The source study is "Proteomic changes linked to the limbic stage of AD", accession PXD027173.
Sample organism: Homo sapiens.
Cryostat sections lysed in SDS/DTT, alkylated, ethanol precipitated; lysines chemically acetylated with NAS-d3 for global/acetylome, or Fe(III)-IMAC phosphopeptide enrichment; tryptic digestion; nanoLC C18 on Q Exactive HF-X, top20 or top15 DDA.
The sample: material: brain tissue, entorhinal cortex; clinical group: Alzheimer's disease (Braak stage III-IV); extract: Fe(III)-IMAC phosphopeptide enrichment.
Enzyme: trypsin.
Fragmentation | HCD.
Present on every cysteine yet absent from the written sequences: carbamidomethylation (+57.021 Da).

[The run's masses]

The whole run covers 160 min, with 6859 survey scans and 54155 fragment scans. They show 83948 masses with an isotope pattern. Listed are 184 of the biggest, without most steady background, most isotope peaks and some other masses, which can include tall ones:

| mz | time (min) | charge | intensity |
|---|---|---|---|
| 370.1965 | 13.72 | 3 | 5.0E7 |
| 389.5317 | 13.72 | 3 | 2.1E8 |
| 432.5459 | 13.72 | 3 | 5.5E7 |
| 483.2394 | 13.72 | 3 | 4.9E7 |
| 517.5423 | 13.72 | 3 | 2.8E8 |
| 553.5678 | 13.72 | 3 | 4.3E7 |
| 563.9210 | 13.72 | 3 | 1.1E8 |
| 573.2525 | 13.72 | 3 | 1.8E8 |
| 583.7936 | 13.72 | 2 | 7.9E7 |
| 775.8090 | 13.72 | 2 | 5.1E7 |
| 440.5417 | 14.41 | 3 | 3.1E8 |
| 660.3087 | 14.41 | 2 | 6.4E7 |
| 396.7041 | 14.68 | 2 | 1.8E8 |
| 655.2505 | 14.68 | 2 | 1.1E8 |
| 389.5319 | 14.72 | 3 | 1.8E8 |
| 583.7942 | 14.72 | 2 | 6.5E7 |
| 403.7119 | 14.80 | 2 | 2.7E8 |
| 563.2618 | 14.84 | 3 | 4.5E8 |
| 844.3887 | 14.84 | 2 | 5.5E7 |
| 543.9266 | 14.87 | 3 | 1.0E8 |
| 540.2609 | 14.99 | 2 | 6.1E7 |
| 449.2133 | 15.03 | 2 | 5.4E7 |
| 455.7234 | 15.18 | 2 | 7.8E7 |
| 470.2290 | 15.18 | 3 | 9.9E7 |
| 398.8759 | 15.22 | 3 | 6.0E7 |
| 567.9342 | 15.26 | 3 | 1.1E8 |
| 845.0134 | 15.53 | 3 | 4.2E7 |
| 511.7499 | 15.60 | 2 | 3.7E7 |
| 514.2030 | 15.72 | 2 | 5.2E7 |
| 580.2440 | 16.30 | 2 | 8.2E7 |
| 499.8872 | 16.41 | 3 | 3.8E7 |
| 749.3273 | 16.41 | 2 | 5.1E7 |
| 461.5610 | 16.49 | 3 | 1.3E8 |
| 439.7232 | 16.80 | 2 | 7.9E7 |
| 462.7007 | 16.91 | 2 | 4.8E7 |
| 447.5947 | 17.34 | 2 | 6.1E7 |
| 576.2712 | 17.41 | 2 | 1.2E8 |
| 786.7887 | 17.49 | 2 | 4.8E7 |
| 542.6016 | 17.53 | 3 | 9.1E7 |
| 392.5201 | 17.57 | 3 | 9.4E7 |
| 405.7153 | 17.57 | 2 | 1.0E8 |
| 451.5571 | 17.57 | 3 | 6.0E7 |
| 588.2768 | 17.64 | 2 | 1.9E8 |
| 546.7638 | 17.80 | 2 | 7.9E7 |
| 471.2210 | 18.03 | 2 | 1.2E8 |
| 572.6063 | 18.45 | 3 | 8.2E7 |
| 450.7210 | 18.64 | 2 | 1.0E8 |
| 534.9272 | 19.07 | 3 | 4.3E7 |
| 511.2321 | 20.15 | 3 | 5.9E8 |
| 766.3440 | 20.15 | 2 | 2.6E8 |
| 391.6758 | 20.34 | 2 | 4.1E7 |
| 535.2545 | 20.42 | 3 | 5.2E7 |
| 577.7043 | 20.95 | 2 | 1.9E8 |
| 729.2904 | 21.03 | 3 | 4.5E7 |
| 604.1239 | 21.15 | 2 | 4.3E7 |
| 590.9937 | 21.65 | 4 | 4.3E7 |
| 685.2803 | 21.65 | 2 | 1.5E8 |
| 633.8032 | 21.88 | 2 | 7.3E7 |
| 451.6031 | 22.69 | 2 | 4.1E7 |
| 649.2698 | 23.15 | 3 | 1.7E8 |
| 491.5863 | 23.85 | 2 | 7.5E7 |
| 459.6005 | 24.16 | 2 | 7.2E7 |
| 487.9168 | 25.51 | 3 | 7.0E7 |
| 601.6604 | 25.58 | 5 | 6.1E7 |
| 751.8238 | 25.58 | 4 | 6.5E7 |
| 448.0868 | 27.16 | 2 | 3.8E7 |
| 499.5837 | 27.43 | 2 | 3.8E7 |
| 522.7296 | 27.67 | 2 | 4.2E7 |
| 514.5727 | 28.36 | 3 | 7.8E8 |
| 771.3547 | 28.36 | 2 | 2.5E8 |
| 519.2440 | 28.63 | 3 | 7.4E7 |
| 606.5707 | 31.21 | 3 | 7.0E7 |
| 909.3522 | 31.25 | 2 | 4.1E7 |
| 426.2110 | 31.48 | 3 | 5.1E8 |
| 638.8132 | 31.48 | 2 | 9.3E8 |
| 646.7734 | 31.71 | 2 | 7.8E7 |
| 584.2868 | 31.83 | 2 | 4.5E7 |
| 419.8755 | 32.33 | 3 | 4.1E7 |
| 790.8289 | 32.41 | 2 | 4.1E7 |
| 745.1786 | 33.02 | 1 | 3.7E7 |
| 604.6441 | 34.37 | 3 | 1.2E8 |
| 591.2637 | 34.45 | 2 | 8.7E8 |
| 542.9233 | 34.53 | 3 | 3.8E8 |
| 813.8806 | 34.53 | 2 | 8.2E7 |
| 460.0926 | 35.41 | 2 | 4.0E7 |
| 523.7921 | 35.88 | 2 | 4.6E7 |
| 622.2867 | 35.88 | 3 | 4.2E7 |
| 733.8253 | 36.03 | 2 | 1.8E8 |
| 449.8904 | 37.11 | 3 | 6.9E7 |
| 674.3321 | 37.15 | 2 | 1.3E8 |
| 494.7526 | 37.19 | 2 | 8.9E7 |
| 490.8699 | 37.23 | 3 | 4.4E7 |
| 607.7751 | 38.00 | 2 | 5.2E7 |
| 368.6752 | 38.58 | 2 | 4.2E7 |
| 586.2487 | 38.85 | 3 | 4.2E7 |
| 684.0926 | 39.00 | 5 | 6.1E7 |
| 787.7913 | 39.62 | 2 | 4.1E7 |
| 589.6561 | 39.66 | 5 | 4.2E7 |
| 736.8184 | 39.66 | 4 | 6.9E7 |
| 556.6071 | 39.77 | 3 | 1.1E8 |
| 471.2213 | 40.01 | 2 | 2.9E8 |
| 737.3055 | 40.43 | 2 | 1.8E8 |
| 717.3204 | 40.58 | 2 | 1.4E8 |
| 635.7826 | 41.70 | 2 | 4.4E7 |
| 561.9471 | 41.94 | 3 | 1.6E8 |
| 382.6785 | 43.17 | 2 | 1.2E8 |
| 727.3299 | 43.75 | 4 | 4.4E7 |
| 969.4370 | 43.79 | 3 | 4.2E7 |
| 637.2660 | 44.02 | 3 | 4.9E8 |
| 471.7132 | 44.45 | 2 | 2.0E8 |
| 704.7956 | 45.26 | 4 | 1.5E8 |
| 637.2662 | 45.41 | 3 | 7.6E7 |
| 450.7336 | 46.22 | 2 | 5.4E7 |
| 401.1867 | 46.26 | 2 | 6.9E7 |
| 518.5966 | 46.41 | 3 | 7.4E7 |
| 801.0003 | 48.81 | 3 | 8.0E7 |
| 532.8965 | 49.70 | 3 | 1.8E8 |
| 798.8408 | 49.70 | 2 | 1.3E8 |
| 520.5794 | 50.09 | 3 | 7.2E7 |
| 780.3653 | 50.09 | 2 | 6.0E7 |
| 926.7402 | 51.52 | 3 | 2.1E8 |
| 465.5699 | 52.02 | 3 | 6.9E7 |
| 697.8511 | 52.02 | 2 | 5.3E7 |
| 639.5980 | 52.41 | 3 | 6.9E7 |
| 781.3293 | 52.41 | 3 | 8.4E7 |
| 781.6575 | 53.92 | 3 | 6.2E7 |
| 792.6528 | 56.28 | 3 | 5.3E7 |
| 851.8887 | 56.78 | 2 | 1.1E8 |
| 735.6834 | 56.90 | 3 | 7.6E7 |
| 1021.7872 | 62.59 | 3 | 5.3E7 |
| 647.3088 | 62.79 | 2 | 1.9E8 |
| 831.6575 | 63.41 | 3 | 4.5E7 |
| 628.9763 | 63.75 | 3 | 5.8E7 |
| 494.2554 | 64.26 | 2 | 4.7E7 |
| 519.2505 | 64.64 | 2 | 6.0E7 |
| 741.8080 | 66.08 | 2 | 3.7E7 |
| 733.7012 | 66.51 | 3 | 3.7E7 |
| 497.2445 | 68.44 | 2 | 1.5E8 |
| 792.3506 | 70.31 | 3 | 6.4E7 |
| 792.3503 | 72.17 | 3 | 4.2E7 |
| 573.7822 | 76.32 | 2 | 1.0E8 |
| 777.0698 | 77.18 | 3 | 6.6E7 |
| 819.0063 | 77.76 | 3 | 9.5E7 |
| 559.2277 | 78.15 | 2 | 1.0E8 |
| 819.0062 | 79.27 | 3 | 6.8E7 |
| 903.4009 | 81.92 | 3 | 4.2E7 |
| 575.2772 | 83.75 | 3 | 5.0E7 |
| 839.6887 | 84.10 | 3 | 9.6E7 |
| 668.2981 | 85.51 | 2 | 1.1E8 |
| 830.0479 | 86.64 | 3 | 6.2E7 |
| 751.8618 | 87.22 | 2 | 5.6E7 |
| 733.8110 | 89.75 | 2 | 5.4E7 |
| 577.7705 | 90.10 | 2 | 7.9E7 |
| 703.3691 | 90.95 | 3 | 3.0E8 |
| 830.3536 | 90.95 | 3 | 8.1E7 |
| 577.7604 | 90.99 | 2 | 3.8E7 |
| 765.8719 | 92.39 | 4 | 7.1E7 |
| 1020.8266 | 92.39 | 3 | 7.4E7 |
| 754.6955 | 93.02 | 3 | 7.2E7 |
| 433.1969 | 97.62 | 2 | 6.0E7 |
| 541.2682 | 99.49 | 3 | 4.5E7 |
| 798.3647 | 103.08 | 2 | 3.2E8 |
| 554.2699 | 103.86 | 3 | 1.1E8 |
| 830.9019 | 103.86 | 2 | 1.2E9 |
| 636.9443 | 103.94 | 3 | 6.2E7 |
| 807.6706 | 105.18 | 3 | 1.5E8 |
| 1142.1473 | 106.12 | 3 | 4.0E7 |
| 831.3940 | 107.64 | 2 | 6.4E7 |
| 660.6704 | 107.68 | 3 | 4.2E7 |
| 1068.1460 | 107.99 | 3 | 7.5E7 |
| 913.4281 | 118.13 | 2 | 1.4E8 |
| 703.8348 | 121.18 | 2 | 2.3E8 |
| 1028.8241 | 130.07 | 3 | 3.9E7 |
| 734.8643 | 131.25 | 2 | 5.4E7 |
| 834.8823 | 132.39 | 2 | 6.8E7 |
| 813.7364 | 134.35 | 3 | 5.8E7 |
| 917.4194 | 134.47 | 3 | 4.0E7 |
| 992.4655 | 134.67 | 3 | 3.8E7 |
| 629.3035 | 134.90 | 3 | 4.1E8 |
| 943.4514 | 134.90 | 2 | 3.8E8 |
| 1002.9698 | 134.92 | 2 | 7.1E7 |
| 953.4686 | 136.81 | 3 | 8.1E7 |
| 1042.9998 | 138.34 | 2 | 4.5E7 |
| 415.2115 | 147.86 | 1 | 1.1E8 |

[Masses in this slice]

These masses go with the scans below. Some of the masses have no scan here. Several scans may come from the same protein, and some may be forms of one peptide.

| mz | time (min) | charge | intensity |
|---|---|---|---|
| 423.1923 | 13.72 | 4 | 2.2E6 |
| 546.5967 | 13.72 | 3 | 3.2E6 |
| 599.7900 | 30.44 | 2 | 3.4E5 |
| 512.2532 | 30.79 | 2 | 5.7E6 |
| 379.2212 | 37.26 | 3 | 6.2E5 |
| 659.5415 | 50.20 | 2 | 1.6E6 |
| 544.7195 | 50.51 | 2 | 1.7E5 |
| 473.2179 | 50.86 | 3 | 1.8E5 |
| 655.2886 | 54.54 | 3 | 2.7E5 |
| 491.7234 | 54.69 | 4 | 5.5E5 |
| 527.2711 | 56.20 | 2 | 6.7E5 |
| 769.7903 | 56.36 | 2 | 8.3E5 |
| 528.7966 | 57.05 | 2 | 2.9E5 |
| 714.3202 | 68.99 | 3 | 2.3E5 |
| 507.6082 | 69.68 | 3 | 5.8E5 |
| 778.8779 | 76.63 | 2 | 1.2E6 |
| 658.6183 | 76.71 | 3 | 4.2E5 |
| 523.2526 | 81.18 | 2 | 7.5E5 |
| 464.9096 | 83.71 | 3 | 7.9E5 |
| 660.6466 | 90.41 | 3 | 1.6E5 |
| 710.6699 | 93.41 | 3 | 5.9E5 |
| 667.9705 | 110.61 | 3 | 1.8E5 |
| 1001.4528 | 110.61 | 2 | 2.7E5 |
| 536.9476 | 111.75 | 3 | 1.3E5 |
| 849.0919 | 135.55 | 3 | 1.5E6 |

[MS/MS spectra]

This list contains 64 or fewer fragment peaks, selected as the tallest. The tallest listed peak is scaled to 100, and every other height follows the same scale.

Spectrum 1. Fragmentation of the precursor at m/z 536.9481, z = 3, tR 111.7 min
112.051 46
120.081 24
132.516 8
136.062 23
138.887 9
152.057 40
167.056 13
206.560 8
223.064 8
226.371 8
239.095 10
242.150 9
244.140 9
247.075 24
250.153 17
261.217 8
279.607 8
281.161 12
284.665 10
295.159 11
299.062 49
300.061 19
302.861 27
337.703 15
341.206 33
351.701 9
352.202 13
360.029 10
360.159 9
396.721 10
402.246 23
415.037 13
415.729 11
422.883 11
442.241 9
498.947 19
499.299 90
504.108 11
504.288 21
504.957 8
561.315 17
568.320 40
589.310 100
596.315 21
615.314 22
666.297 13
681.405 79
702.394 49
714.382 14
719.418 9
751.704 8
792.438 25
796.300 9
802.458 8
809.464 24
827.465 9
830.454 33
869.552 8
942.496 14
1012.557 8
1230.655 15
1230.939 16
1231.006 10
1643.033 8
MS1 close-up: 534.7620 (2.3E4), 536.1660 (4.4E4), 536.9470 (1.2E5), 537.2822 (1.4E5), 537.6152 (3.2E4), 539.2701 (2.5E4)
Peptide call: SRPTFLQLS(+79.97)PGGLR
Est. probability: 0.99
Labelled peaks:
589.310 b_5
499.299 y_5
681.405 y_7-H3PO4
702.394 b_6
568.320 y_6-H3PO4
341.206 y_7-H3PO4++
830.454 b_7
809.464 y_8-H3PO4
120.081 immonium F
402.246 y_4
504.288 p-H3PO4+++
561.315 a_5
250.153 y_5++
666.297 y_6
295.159 b_5++
415.729 b_7++
284.665 y_6-H3PO4++
351.701 b_6++
442.241 b_4
242.150 internal-LQ
244.140 b_2
1012.557 b_9-H3PO4
802.458 a_7

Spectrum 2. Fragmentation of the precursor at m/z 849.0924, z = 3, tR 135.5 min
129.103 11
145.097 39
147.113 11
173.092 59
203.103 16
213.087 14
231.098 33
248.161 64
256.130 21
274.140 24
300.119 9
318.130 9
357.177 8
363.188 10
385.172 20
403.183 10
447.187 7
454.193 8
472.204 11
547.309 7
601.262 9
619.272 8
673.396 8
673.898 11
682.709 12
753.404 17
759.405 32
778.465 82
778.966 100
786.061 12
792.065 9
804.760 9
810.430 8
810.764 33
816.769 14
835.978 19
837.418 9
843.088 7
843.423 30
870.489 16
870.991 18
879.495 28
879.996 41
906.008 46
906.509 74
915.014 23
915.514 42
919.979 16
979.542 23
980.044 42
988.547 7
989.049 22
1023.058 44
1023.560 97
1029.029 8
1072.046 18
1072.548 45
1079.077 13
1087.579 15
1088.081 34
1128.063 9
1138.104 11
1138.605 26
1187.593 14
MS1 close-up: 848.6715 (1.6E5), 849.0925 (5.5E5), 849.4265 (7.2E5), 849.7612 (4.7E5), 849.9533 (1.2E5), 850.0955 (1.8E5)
Peptide call: TATESFAS(+79.97)DPILYRPVAVALDTK
Est. probability: 0.95
Labelled peaks:
778.966 y_14++ 13C
1023.560 y_19-H3PO4++ 13C
778.465 y_14++
906.509 y_17-H3PO4++ 13C
248.161 y_2
173.092 b_2
906.008 y_17-H3PO4++
1072.548 y_19++ 13C
1023.058 y_19-H3PO4++
980.044 y_18-H3PO4++ 13C
145.097 a_2
1088.081 y_20-H3PO4++ 13C
843.423 p-NH3+++
1138.605 y_21-H3PO4++ 13C
274.140 b_3
979.542 y_18-H3PO4++
256.130 b_3-H2O
385.172 b_4-H2O
835.978 y_15++
870.991 y_16-H3PO4++ 13C
1072.046 y_19++
870.489 y_16-H3PO4++
1087.579 y_20-H3PO4++
1138.104 y_21-H3PO4++
147.113 y_1
673.898 y_12++ 13C
129.103 y_1-H2O
472.204 b_5-H2O
363.188 y_3
403.183 b_4
1128.063 y_20-NH3++
300.119 internal-TES-H2O
318.130 internal-TES
673.396 y_12++
619.272 b_6-H2O
547.309 y_5
843.088 p-H2O+++

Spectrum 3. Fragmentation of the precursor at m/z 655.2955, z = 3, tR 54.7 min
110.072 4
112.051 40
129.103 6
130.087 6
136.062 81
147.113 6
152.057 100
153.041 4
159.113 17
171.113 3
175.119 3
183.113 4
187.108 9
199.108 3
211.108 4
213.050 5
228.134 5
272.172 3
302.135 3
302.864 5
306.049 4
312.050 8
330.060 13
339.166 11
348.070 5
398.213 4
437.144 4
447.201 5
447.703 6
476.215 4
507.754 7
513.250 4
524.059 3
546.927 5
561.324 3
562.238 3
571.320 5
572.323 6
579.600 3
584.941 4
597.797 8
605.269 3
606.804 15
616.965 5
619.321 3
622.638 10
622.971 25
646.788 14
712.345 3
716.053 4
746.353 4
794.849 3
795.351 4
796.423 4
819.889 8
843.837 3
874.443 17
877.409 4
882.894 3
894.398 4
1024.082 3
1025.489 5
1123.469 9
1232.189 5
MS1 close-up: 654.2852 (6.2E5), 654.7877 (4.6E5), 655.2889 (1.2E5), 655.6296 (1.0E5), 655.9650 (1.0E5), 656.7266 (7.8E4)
Peptide call: LNFS(+79.97)HGTHEYHAETIK
Est. probability: 0.55
Alternatives: LNFSHGT(+79.97)HEYHAETIK [0.25]
The site of the modification is ambiguous.
Labelled peaks, taking the likeliest candidate:
622.638 p-H3PO4+++
819.889 y_14-H3PO4++
129.103 y_1-H2O
130.087 y_1-NH3
147.113 y_1
228.134 b_2
795.351 y_13++
746.353 y_13-H3PO4++
211.108 b_2-NH3
110.072 immonium H
843.837 b_14-H2O++
561.324 y_5

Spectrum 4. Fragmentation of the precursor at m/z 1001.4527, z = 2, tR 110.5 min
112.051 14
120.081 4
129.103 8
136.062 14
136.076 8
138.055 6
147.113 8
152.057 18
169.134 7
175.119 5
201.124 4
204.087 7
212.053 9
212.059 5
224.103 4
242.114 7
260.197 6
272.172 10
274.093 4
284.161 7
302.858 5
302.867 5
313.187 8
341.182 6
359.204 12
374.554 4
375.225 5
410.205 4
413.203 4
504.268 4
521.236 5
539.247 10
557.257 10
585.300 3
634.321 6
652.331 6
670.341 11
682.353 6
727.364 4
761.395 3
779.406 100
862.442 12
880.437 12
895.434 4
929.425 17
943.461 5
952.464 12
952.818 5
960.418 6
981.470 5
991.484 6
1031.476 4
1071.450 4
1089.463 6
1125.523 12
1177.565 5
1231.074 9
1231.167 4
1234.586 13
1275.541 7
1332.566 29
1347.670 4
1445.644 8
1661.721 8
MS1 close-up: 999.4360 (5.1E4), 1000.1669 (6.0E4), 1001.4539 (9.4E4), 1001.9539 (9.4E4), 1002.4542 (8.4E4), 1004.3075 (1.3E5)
Peptide call: GSPVSEIGWET(+79.97)PPPESPR
Est. probability: 0.99
Labelled peaks:
779.406 y_7
1332.566 y_11
929.425 y_16++
1234.586 y_11-H3PO4
880.437 y_16-H3PO4++
1125.523 b_11-H3PO4
952.464 p-H3PO4++
359.204 y_3
862.442 y_8-H3PO4
670.341 b_7
539.247 b_6-H2O
557.257 b_6
272.172 y_2
1445.644 y_12
1661.721 y_14
313.187 a_4
1275.541 y_10
284.161 internal-SPV
242.114 b_3
341.182 b_4
991.484 y_9-H3PO4
652.331 b_7-H2O
682.353 y_6
960.418 y_8
1089.463 y_9
1177.565 y_10-H3PO4
175.119 y_1
410.205 b_5-H2O
727.364 b_8
1347.670 y_12-H3PO4
1071.450 y_9-H2O
224.103 b_3-H2O
413.203 internal-PVSE
895.434 b_9-H2O
585.300 y_5
761.395 y_7-H2O

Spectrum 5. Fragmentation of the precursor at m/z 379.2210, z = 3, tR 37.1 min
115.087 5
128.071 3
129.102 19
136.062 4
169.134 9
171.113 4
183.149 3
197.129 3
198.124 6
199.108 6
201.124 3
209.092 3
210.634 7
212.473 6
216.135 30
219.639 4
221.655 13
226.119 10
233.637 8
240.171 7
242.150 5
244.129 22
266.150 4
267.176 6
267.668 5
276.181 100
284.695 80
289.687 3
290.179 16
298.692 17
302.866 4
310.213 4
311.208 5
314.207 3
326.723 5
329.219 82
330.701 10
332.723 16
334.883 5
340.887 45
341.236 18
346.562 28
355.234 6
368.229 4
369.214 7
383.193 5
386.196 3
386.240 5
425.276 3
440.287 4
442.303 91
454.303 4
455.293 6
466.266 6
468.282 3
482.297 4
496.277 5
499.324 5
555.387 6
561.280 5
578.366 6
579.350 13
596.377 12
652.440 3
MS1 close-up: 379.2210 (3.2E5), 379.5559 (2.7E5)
Peptide call: KKEPLILS(+79.97)K
Est. probability: 0.50
Alternatives: KKEPLIIS(+79.97)K [0.50]
Mass alone cannot separate the I and L versions.
Labelled peaks, taking the likeliest candidate:
442.303 y_4-H3PO4
329.219 y_3-H3PO4
216.135 y_2-H3PO4
346.562 p-H3PO4+++
129.102 b_2++
298.692 b_5++
290.179 b_5-NH3++
579.350 b_5-NH3
221.655 y_4-H3PO4++
596.377 b_5
233.637 b_4-NH3++
369.214 b_3-NH3
240.171 b_2-NH3
455.293 y_8-H3PO4++
578.366 b_5-H2O
355.234 b_6++
466.266 b_4-NH3
555.387 y_5-H3PO4
326.723 y_6-H3PO4++
242.150 b_4++
386.240 b_3
368.229 b_3-H2O
468.282 internal-KEPL
652.440 y_6-H3PO4
289.687 b_5-H2O++

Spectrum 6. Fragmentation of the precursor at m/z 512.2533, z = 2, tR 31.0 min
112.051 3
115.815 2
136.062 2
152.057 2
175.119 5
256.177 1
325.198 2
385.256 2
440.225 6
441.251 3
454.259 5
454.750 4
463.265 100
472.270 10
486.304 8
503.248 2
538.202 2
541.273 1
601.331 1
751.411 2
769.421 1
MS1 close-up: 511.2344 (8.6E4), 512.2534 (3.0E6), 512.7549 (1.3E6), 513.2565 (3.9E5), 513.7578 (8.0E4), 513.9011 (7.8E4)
Peptide call: VRS(+79.97)DTRPL
Est. probability: 0.98
Labelled peaks:
463.265 p-H3PO4++
486.304 y_4
440.225 b_4-H3PO4
503.248 p-H2O++
325.198 b_3-H3PO4
385.256 y_3
538.202 b_4
601.331 y_5
541.273 b_5-H3PO4
256.177 b_2

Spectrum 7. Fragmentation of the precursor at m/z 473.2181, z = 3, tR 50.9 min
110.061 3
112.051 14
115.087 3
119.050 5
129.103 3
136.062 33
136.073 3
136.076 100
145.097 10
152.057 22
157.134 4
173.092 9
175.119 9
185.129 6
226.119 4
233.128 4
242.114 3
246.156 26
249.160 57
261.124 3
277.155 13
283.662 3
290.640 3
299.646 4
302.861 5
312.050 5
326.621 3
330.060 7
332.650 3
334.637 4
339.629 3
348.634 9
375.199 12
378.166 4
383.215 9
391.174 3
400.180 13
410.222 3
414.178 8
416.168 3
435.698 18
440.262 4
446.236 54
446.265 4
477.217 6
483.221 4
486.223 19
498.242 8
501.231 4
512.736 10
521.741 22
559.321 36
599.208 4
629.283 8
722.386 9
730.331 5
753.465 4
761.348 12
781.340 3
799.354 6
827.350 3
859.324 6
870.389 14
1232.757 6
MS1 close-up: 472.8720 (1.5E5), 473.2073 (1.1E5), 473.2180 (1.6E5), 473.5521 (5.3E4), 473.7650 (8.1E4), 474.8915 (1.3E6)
Peptide call: SKS(+79.97)DTPYLAEAR
Est. probability: 0.45
Alternatives: S(+79.97)KSDTPYLAEAR [0.30]; SKSDT(+79.97)PYLAEAR [0.20]
The site of the modification is ambiguous.
Labelled peaks, taking the likeliest candidate:
136.076 immonium Y
249.160 internal-YL-CO
446.236 y_4
559.321 y_5
246.156 y_2
277.155 internal-YL
400.180 b_4-H3PO4
761.348 b_7-H3PO4
375.199 y_3
722.386 y_6
348.634 b_6++
175.119 y_1
185.129 internal-LA
859.324 b_7
599.208 b_5
157.134 internal-LA-CO
233.128 internal-PY-CO
501.231 b_5-H3PO4
299.646 b_6-H3PO4++
261.124 internal-PY
410.222 y_7++
339.629 b_6-H2O++

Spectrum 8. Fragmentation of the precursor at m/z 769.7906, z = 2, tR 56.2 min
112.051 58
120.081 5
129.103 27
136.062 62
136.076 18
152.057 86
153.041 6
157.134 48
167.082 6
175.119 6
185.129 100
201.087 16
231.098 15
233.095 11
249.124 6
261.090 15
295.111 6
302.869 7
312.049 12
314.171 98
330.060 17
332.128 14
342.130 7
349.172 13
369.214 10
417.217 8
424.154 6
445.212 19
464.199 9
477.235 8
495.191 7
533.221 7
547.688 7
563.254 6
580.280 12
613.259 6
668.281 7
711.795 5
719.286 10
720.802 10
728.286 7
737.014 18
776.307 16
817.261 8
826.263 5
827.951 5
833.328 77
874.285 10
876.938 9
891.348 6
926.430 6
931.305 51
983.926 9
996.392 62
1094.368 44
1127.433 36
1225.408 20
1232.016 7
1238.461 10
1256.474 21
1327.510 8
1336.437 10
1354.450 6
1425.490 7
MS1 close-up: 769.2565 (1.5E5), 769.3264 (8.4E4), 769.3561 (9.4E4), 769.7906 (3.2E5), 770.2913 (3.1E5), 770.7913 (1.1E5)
Peptide call: LAEMYGGGES(+79.97)DKDS
Est. probability: 0.99
Labelled peaks:
185.129 b_2
314.171 b_3
833.328 y_9-H3PO4
996.392 y_10-H3PO4
931.305 y_9
157.134 a_2
1094.368 y_10
1127.433 y_11-H3PO4
1256.474 y_12-H3PO4
1225.408 y_11
445.212 b_4
136.076 immonium Y
776.307 y_8-H3PO4
201.087 internal-AE
261.090 internal-EM
332.128 internal-AEM
349.172 y_3
233.095 internal-EM-CO
719.286 y_7-H3PO4
874.285 y_8
1336.437 y_12-H2O
720.802 p-H3PO4++
464.199 y_4
817.261 y_7
1327.510 y_13-H3PO4
417.217 a_4
547.688 y_10++
495.191 internal-AEMY
1425.490 y_13
533.221 y_5-H3PO4
668.281 b_13-H3PO4++
1354.450 y_12
424.154 internal-EMY
295.111 internal-MY

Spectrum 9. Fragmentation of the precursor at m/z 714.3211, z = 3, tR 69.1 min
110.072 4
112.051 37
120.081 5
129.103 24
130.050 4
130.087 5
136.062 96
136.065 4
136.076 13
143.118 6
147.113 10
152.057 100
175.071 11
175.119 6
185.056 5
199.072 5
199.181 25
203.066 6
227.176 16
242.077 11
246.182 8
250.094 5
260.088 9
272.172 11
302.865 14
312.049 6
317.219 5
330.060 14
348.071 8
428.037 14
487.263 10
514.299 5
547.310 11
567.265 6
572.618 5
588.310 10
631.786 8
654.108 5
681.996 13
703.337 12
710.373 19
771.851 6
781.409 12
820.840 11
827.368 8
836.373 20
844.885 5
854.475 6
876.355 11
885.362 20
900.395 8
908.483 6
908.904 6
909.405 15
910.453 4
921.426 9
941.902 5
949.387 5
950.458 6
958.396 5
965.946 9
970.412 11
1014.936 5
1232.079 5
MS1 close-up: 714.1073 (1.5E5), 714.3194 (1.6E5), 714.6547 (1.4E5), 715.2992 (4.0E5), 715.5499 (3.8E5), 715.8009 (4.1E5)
Peptide call: LLEAHEEQNS(+79.97)EAYTEAVK
Est. probability: 0.99
Labelled peaks:
199.181 a_2
129.103 y_1-H2O
710.373 y_6
227.176 b_2
136.076 immonium Y
781.409 y_7
547.310 y_5
147.113 y_1
631.786 b_11-H3PO4++
246.182 y_2
950.458 b_8
567.265 b_10-H3PO4++
908.904 y_16-H3PO4++
317.219 y_3
949.387 y_16-NH3++
130.087 y_1-NH3
110.072 immonium H
910.453 y_8

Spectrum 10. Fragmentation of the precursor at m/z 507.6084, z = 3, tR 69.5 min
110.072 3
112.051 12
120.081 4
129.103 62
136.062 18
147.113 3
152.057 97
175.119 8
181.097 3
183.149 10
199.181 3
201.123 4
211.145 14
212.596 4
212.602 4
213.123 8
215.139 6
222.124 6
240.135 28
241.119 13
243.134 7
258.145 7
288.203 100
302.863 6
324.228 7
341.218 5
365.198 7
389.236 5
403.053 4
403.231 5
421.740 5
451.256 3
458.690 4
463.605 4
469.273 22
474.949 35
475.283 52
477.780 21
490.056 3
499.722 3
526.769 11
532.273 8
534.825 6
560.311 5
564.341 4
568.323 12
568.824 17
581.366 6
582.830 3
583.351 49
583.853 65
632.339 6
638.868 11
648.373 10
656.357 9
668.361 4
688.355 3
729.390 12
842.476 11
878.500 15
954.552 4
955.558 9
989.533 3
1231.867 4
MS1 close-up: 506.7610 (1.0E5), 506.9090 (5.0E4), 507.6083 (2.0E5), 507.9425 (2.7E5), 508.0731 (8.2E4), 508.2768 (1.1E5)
Peptide call: KEPLILS(+79.97)KEDIR
Est. probability: 0.50
Alternatives: KEPLIIS(+79.97)KEDIR [0.50]
Mass alone cannot separate the I and L versions.
Labelled peaks, taking the likeliest candidate:
288.203 y_2
583.853 y_10-H3PO4++ 13C
475.283 p-H3PO4+++ 13C
583.351 y_10-H3PO4++
474.949 p-H3PO4+++
240.135 b_2-H2O
241.119 b_2-NH3
568.323 b_10-H3PO4++
729.390 y_6-H3PO4
842.476 y_7-H3PO4
955.558 y_8-H3PO4
175.119 y_1
532.273 y_4
365.198 y_6-H3PO4++
324.228 internal-PLI
258.145 b_2
581.366 b_5
534.825 y_9-H3PO4++
632.339 y_10++
421.740 y_7-H3PO4++
403.231 y_3
564.341 b_5-NH3
451.256 b_4-NH3

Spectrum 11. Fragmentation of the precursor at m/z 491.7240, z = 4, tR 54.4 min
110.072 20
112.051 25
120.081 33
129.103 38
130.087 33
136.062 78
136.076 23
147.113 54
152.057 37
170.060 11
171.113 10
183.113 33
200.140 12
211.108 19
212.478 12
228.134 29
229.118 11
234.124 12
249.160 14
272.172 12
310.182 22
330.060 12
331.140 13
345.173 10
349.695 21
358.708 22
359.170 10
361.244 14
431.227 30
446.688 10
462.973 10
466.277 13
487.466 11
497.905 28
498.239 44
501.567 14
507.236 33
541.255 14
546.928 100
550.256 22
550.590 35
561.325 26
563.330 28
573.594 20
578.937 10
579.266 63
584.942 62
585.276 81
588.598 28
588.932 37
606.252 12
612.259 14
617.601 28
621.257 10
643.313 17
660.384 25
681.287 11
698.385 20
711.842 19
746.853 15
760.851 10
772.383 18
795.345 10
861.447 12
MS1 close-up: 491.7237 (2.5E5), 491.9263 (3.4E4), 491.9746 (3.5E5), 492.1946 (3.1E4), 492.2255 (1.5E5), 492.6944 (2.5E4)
Peptide call: LNFS(+79.97)HGTHEYHAETIK
Est. probability: 0.95
Labelled peaks:
147.113 y_1
129.103 y_1-H2O
130.087 y_1-NH3
120.081 immonium F
431.227 y_7++
228.134 b_2
617.601 y_15+++
561.325 y_5
136.076 immonium Y
349.695 y_6++
110.072 immonium H
698.385 y_6
211.108 b_2-NH3
711.842 y_12++
643.313 y_11++
361.244 y_3
200.140 a_2
861.447 y_7
487.466 p-NH3++++
795.345 y_13++

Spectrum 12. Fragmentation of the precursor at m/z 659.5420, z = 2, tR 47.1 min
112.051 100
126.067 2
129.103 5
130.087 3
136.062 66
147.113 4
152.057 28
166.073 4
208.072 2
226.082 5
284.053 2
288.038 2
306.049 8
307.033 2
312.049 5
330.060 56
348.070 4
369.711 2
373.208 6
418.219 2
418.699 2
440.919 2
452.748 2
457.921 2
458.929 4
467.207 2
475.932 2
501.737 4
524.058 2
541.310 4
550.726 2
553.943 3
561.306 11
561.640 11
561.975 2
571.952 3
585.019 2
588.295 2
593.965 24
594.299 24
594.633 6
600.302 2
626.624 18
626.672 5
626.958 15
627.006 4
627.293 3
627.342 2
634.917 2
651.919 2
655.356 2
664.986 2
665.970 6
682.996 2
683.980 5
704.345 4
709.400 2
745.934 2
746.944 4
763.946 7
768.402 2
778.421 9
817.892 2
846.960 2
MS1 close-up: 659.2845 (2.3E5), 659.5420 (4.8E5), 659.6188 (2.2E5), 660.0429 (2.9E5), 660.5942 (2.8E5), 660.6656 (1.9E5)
Peptide call: unknown

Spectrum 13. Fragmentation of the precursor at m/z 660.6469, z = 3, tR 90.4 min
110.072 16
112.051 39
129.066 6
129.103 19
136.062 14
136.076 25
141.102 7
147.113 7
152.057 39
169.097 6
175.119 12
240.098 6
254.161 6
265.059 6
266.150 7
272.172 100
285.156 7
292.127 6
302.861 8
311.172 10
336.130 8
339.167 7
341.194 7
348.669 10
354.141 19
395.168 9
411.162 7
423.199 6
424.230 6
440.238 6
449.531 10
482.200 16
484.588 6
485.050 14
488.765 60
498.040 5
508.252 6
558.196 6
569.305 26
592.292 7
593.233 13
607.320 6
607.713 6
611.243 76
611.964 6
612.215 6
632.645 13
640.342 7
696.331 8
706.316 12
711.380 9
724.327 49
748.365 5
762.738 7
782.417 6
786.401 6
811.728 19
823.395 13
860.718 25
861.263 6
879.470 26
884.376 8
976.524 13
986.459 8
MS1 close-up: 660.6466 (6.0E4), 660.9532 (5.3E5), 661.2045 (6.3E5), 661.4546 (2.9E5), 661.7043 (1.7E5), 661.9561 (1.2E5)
Peptide call: S(+79.97)PDLPNAASAPPAAAPEAPR
Est. probability: 0.98
Labelled peaks:
272.172 y_2
488.765 y_10++
879.470 y_9
569.305 y_5
976.524 y_10
175.119 y_1
311.172 internal-PAAA
711.380 y_7
266.150 internal-APP
640.342 y_6
285.156 y_5++
265.059 b_2
440.238 y_9++
782.417 y_8
254.161 y_2-H2O
748.365 b_8-H3PO4

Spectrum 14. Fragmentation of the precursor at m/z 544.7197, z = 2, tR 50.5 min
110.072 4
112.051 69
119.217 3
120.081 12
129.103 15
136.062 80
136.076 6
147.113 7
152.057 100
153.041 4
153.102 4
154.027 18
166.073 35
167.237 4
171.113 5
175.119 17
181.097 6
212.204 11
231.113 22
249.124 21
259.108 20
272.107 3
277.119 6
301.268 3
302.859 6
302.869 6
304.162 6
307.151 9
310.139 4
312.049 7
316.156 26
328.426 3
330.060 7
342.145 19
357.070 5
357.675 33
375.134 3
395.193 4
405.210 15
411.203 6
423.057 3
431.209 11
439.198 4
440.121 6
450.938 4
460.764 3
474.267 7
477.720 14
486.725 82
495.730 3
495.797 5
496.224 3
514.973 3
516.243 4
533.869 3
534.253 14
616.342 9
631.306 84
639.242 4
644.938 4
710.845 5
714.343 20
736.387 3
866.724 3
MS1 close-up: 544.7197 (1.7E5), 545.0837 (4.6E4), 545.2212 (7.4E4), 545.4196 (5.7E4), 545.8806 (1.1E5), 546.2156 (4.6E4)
Peptide call: EFT(+79.97)PETER
Est. probability: 0.99
Labelled peaks:
631.306 y_5
357.675 y_6-H3PO4++
316.156 y_5++
249.124 a_2
714.343 y_6-H3PO4
259.108 b_2-H2O
175.119 y_1
405.210 y_3
534.253 y_4
120.081 immonium F
431.209 y_7-H3PO4++
307.151 y_5-H2O++
304.162 y_2
440.121 b_3-H2O
277.119 b_2
516.243 y_4-H2O
495.730 p-H3PO4++

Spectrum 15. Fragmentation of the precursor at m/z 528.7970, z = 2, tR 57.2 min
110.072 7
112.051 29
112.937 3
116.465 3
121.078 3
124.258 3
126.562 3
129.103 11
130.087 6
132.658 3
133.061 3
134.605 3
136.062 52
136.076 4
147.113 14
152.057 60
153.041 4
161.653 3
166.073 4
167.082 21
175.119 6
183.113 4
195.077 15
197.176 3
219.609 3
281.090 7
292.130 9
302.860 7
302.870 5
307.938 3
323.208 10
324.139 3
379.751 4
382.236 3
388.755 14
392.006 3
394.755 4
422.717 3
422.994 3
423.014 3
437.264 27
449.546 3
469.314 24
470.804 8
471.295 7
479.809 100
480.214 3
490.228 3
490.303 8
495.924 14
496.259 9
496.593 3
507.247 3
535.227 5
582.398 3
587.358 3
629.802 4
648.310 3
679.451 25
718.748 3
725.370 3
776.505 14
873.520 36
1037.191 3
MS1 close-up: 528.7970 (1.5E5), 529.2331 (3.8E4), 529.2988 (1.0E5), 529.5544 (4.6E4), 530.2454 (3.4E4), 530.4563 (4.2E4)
Peptide call: LS(+79.97)PPLPPKK
Est. probability: 0.99
Labelled peaks:
479.809 p-H3PO4++
679.451 y_6
469.314 y_4
776.505 y_7
147.113 y_1
388.755 y_7++
129.103 y_1-H2O
323.208 internal-PPK
490.303 b_5-H3PO4
281.090 b_2
130.087 y_1-NH3
183.113 b_2-H3PO4
582.398 y_5
587.358 b_6-H3PO4

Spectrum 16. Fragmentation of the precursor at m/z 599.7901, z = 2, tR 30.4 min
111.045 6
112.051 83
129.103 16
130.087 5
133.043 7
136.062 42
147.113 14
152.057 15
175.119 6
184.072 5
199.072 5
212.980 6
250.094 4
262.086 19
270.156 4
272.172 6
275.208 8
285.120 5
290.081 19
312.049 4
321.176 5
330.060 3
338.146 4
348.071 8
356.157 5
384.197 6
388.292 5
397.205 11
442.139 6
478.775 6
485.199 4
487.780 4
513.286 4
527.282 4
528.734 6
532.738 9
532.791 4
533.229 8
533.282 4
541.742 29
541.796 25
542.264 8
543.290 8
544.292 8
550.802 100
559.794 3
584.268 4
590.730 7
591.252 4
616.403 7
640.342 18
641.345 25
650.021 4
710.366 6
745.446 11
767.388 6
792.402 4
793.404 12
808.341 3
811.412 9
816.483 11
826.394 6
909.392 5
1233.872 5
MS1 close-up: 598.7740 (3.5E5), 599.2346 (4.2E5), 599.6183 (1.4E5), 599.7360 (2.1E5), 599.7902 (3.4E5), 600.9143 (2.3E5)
Peptide call: GSGT(+79.97)AEVELKK
Est. probability: 0.65
Alternatives: GS(+79.97)GTAEVELKK [0.35]
The site of the modification is ambiguous.
Labelled peaks, taking the likeliest candidate:
550.802 p-H3PO4++
129.103 y_1-H2O
147.113 y_1
816.483 y_7
745.446 y_6
275.208 y_2
616.403 y_5
478.775 y_9-H3PO4++
826.394 b_9-H3PO4
285.120 b_4-H3PO4
356.157 b_5-H3PO4
130.087 y_1-NH3
184.072 b_3-H2O
388.292 y_3
485.199 b_6-H3PO4
584.268 b_7-H3PO4

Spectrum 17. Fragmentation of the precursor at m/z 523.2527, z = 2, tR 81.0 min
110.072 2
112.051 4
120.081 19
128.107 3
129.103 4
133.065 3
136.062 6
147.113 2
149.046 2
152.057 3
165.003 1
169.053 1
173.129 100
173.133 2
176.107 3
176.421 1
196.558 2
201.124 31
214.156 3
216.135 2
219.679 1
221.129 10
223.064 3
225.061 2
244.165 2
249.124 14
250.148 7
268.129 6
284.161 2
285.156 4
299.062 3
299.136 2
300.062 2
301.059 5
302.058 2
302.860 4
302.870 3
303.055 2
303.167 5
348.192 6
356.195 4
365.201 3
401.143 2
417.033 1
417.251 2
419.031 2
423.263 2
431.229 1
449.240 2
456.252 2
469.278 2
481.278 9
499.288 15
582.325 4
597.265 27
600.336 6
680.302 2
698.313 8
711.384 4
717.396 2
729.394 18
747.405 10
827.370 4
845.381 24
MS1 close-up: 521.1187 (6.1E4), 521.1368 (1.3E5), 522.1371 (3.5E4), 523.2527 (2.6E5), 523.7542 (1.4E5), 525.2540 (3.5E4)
Peptide call: SIFTPVSS(+79.97)K
Est. probability: 0.70
Alternatives: SIFTPVS(+79.97)SK [0.25]
The site of the modification is ambiguous.
Labelled peaks, taking the likeliest candidate:
173.129 a_2
201.124 b_2
597.265 y_5
845.381 y_7
120.081 immonium F
499.288 y_5-H3PO4
249.124 internal-FT
747.405 y_7-H3PO4
221.129 internal-FT-CO
698.313 y_6
250.148 y_5-H3PO4++
348.192 b_3
600.336 y_6-H3PO4
303.167 y_3-H3PO4
827.370 y_7-H2O
129.103 y_1-H2O
401.143 y_3
147.113 y_1
449.240 b_4
299.136 y_5++
680.302 y_6-H2O
216.135 y_2-H3PO4
284.161 internal-PVS
431.229 b_4-H2O

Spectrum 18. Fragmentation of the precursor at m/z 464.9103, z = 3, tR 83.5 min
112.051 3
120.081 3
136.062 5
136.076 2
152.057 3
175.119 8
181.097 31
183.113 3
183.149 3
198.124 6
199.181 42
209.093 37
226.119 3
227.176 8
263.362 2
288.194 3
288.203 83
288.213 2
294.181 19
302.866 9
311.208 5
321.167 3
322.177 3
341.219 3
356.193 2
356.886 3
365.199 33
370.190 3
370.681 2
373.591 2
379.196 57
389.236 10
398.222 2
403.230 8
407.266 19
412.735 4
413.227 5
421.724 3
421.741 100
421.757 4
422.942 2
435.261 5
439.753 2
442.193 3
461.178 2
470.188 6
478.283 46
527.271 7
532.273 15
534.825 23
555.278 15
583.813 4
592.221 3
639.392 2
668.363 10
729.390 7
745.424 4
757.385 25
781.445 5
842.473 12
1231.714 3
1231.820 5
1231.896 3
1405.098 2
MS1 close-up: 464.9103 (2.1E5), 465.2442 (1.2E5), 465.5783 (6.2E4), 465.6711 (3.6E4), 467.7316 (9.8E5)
Peptide call: EPLILS(+79.97)KEDIR
Est. probability: 0.50
Alternatives: EPLIIS(+79.97)KEDIR [0.50]
Mass alone cannot separate the I and L versions.
Labelled peaks, taking the likeliest candidate:
421.741 y_7-H3PO4++
288.203 y_2
478.283 y_8-H3PO4++
199.181 internal-LI-CO
209.093 b_2-H2O
365.199 y_6-H3PO4++
534.825 y_9-H3PO4++
532.273 y_4
842.473 y_7-H3PO4
227.176 internal-LI
175.119 y_1
403.230 y_3
729.390 y_6-H3PO4
527.271 y_8++
435.261 b_4-H2O
583.813 y_9++
322.177 b_3-H2O

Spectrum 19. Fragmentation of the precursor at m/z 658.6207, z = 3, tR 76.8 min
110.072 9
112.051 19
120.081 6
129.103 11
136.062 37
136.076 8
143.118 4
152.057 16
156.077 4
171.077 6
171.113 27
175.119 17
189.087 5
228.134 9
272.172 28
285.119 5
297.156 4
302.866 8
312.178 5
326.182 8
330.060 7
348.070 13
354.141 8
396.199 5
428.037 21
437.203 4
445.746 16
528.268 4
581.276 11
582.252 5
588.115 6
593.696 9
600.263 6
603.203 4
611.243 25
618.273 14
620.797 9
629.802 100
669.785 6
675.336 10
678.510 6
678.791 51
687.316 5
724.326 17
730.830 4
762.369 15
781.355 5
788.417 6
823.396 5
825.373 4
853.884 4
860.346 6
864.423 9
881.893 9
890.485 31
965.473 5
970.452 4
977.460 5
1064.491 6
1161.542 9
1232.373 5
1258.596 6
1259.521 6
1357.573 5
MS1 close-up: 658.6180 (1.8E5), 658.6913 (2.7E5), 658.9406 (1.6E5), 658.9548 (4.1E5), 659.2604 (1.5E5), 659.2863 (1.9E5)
Peptide call: LGGSTSDPPSSQSFS(+79.97)FHR
Est. probability: 0.98
Labelled peaks:
629.802 y_11-H3PO4++
678.791 y_11++
171.113 b_2
175.119 y_1
762.369 y_6-H3PO4
618.273 b_7
581.276 y_10-H3PO4++
675.336 y_5-H3PO4
110.072 immonium H
1161.542 y_10-H3PO4
228.134 b_3
881.893 y_17-H3PO4++
600.263 b_7-H2O
1064.491 y_9-H3PO4
860.346 y_6
120.081 immonium F
1259.521 y_10
669.785 y_11-H2O++
1258.596 y_11-H3PO4
171.077 internal-ST-H2O
781.355 y_14-H3PO4++
312.178 y_2
189.087 internal-ST
977.460 y_8-H3PO4
687.316 y_12-H3PO4++
297.156 b_4-H2O
730.830 y_13-H3PO4++
528.268 y_4-H3PO4
143.118 a_2

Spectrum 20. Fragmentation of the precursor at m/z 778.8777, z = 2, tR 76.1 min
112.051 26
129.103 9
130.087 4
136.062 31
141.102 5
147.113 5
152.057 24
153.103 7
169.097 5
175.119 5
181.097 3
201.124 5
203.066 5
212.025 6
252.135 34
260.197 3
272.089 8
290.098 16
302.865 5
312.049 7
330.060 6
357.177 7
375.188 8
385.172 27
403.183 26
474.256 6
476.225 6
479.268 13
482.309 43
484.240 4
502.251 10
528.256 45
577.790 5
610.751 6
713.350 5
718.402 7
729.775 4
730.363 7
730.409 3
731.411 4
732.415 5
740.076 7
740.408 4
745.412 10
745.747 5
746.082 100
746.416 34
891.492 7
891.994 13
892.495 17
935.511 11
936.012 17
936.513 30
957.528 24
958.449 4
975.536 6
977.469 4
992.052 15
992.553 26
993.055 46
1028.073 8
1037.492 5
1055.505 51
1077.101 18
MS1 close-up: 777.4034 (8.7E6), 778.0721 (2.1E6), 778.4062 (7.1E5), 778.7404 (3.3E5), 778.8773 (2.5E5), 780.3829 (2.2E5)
Peptide call: SDSLVPGTHT(+79.97)PPIR
Est. probability: 0.50
Alternatives: SDSLVPGT(+79.97)HTPPIR [0.45]
The site of the modification is ambiguous.
Labelled peaks, taking the likeliest candidate:
1055.505 y_9
528.256 y_9++
482.309 y_4
385.172 b_4-H2O
403.183 b_4
957.528 y_9-H3PO4
290.098 b_3
479.268 y_9-H3PO4++
502.251 b_5
375.188 a_4
272.089 b_3-H2O
474.256 a_5
203.066 b_2
577.790 y_10++
1037.492 y_9-H2O
175.119 y_1
484.240 b_5-H2O
958.449 y_8
977.469 b_10-H3PO4

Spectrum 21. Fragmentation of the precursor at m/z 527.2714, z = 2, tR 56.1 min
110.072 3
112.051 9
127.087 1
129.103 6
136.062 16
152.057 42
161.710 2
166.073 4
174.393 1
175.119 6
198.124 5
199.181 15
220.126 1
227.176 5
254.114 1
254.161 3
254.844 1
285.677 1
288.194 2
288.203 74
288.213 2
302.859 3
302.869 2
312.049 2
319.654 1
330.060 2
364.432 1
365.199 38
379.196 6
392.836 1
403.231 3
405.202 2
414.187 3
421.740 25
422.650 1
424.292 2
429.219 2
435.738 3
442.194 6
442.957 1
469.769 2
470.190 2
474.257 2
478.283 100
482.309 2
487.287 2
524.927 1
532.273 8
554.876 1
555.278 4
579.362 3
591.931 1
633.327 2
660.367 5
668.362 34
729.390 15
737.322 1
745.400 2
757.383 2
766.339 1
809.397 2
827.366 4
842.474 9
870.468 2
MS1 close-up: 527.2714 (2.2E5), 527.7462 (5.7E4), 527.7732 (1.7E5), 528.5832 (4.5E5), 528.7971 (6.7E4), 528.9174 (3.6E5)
Peptide call: ILS(+79.97)KEDIR
Est. probability: 0.50
Alternatives: IIS(+79.97)KEDIR [0.50]
Mass alone cannot separate the I and L versions.
Labelled peaks, taking the likeliest candidate:
478.283 p-H3PO4++
288.203 y_2
365.199 y_6-H3PO4++
668.362 b_6-H3PO4
421.740 y_7-H3PO4++
199.181 a_2
729.390 y_6-H3PO4
842.474 y_7-H3PO4
532.273 y_4
175.119 y_1
227.176 b_2
660.367 y_5
827.366 y_6
403.231 y_3
414.187 y_6++
424.292 b_4-H3PO4
766.339 b_6

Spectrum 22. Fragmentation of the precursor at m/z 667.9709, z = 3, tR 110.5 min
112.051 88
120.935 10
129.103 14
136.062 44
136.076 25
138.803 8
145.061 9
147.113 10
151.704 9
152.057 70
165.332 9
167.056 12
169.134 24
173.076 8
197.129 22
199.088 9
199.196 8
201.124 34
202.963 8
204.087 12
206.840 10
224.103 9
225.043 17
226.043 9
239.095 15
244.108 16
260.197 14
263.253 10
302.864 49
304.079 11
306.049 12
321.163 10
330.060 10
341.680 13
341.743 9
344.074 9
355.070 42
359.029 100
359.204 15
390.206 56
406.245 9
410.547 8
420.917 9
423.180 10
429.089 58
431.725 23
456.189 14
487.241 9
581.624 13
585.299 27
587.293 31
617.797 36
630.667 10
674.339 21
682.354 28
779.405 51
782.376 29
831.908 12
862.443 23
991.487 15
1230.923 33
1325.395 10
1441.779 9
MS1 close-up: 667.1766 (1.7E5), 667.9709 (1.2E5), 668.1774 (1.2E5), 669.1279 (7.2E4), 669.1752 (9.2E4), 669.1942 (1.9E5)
Same neutral mass as scan 4, in a different charge state and at about the same time. Shared peaks include that scan's y_3, y_5, y_6 and y_7.
Peptide call: GSPVSEIGWET(+79.97)PPPESPR
Est. probability: 0.99
Labelled peaks:
390.206 y_7++
779.405 y_7
617.797 y_11-H3PO4++
782.376 y_14-H3PO4++
682.354 y_6
585.299 y_5
431.725 y_8-H3PO4++
862.443 y_8-H3PO4
674.339 y_12-H3PO4++
359.204 y_3
991.487 y_9-H3PO4
341.680 y_6++
831.908 y_15-H3PO4++
224.103 b_3-H2O
145.061 b_2

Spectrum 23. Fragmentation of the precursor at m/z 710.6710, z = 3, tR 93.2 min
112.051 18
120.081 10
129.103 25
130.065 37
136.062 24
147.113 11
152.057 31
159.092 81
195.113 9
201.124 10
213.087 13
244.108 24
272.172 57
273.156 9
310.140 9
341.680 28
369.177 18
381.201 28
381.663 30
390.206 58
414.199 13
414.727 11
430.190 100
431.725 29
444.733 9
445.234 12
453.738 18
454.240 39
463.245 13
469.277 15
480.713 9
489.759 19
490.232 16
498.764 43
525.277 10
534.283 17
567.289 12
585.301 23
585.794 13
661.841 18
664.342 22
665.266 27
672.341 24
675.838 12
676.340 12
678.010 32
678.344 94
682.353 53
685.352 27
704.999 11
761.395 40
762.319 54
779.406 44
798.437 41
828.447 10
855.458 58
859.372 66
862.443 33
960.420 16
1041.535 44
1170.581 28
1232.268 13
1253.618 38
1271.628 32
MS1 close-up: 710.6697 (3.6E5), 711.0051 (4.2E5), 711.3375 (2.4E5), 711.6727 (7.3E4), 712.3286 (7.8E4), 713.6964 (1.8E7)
Relative to scan 4, this peptide measures about 128.10 Da heavier. The peaks in common include scan 4's y_2 and y_8. Shifted by that mass: scan 4's b_4 to 469.277 (b_5 here), b_6 to 685.352 (b_7 here), b_7 to 798.437 (b_8 here), b_8 to 855.458 (b_9 here).
Peptide call: KGSPVSEIGWETPPPES(+79.97)PR
Est. probability: 0.99
Labelled peaks:
430.190 y_7++
159.092 immonium W
859.372 y_7
855.458 b_9
272.172 y_2
762.319 y_6
1041.535 b_10
798.437 b_8
761.395 y_7-H3PO4
1253.618 b_12-H2O
862.443 y_8-H3PO4
678.010 p-H3PO4+++
1271.628 b_12
381.663 y_6++
431.725 y_8-H3PO4++
381.201 y_7-H3PO4++
1170.581 b_11
685.352 b_7
665.266 y_5
244.108 internal-GW
664.342 y_6-H3PO4
960.420 y_8
469.277 b_5
585.794 b_11++
676.340 b_13-H2O++ 13C
567.289 y_5-H3PO4
675.838 b_13-H2O++
704.999 p-NH3+++
195.113 internal-PP
273.156 b_3
480.713 y_8++

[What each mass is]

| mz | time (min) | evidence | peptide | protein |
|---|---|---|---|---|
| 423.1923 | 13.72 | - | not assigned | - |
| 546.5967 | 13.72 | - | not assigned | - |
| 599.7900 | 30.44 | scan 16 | GSGT(+79.97)AEVELKK (site uncertain) | PKM |
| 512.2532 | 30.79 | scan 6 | VRS(+79.97)DTRPL | MTFR1L |
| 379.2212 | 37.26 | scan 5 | KKEPLILS(+79.97)K (I or L uncertain) | CDH10 (or a close relative) |
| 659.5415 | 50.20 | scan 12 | not assigned | - |
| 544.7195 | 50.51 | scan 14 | EFT(+79.97)PETER | PPM1J (or a close relative) |
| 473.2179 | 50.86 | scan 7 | SKS(+79.97)DTPYLAEAR (site uncertain) | PHACTR1 |
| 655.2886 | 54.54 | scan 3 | LNFS(+79.97)HGTHEYHAETIK (site uncertain) | PKM |
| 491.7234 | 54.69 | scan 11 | LNFS(+79.97)HGTHEYHAETIK | PKM |
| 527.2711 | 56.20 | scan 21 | ILS(+79.97)KEDIR (I or L uncertain) | CDH10 (or a close relative) |
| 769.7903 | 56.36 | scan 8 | LAEMYGGGES(+79.97)DKDS | CDH10 |
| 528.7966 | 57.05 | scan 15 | LS(+79.97)PPLPPKK | PHACTR1 |
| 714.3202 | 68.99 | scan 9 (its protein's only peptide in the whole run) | LLEAHEEQNS(+79.97)EAYTEAVK | NAPB (rests on one peptide) |
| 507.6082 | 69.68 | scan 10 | KEPLILS(+79.97)KEDIR (I or L uncertain) | CDH10 (or a close relative) |
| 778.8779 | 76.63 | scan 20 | SDSLVPGTHT(+79.97)PPIR (site uncertain) | PHACTR1 |
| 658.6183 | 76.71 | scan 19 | LGGSTSDPPSSQSFS(+79.97)FHR | SNTB1 |
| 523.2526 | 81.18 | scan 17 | SIFTPVSS(+79.97)K (site uncertain) | ADGRB3 |
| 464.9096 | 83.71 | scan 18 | EPLILS(+79.97)KEDIR (I or L uncertain) | CDH10 (or a close relative) |
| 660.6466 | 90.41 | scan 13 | S(+79.97)PDLPNAASAPPAAAPEAPR | PPM1J |
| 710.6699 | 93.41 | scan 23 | KGSPVSEIGWETPPPES(+79.97)PR | SNTB1 |
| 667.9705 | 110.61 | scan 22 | GSPVSEIGWET(+79.97)PPPESPR | SNTB1 |
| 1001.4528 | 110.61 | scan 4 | GSPVSEIGWET(+79.97)PPPESPR | SNTB1 |
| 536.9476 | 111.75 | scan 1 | SRPTFLQLS(+79.97)PGGLR | PPM1J |
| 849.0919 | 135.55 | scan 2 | TATESFAS(+79.97)DPILYRPVAVALDTK | PKM |

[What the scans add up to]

- Scans 1, 13 and 14: 3 peptides of Protein phosphatase 1J (PPM1J, Q5JR12). These scans cover residues 25-44, 68-81 and 296-303 of its 505 residues. 1 of the peptides could also come from a close relative.
- Scans 2, 3, 11 and 16: 3 peptides of Pyruvate kinase PKM (PKM, P14618). These scans cover residues 74-89, 93-115 and 126-136 of its 531 residues.
- Scans 4, 19, 22 and 23: 3 peptides of Beta-1-syntrophin (SNTB1, Q13884). These scans cover residues 203-239 of its 538 residues.
- Scans 5, 8, 10, 18 and 21: 5 peptides of Cadherin-10 (CDH10, Q9Y6N8). These scans cover residues 639-651 and 775-788 of its 788 residues. 4 of the peptides could also come from a close relative.
- Scans 7, 15 and 20: 3 peptides of Phosphatase and actin regulator 1 (PHACTR1, Q9C0D0). These scans cover residues 65-76, 95-108 and 236-244 of its 580 residues.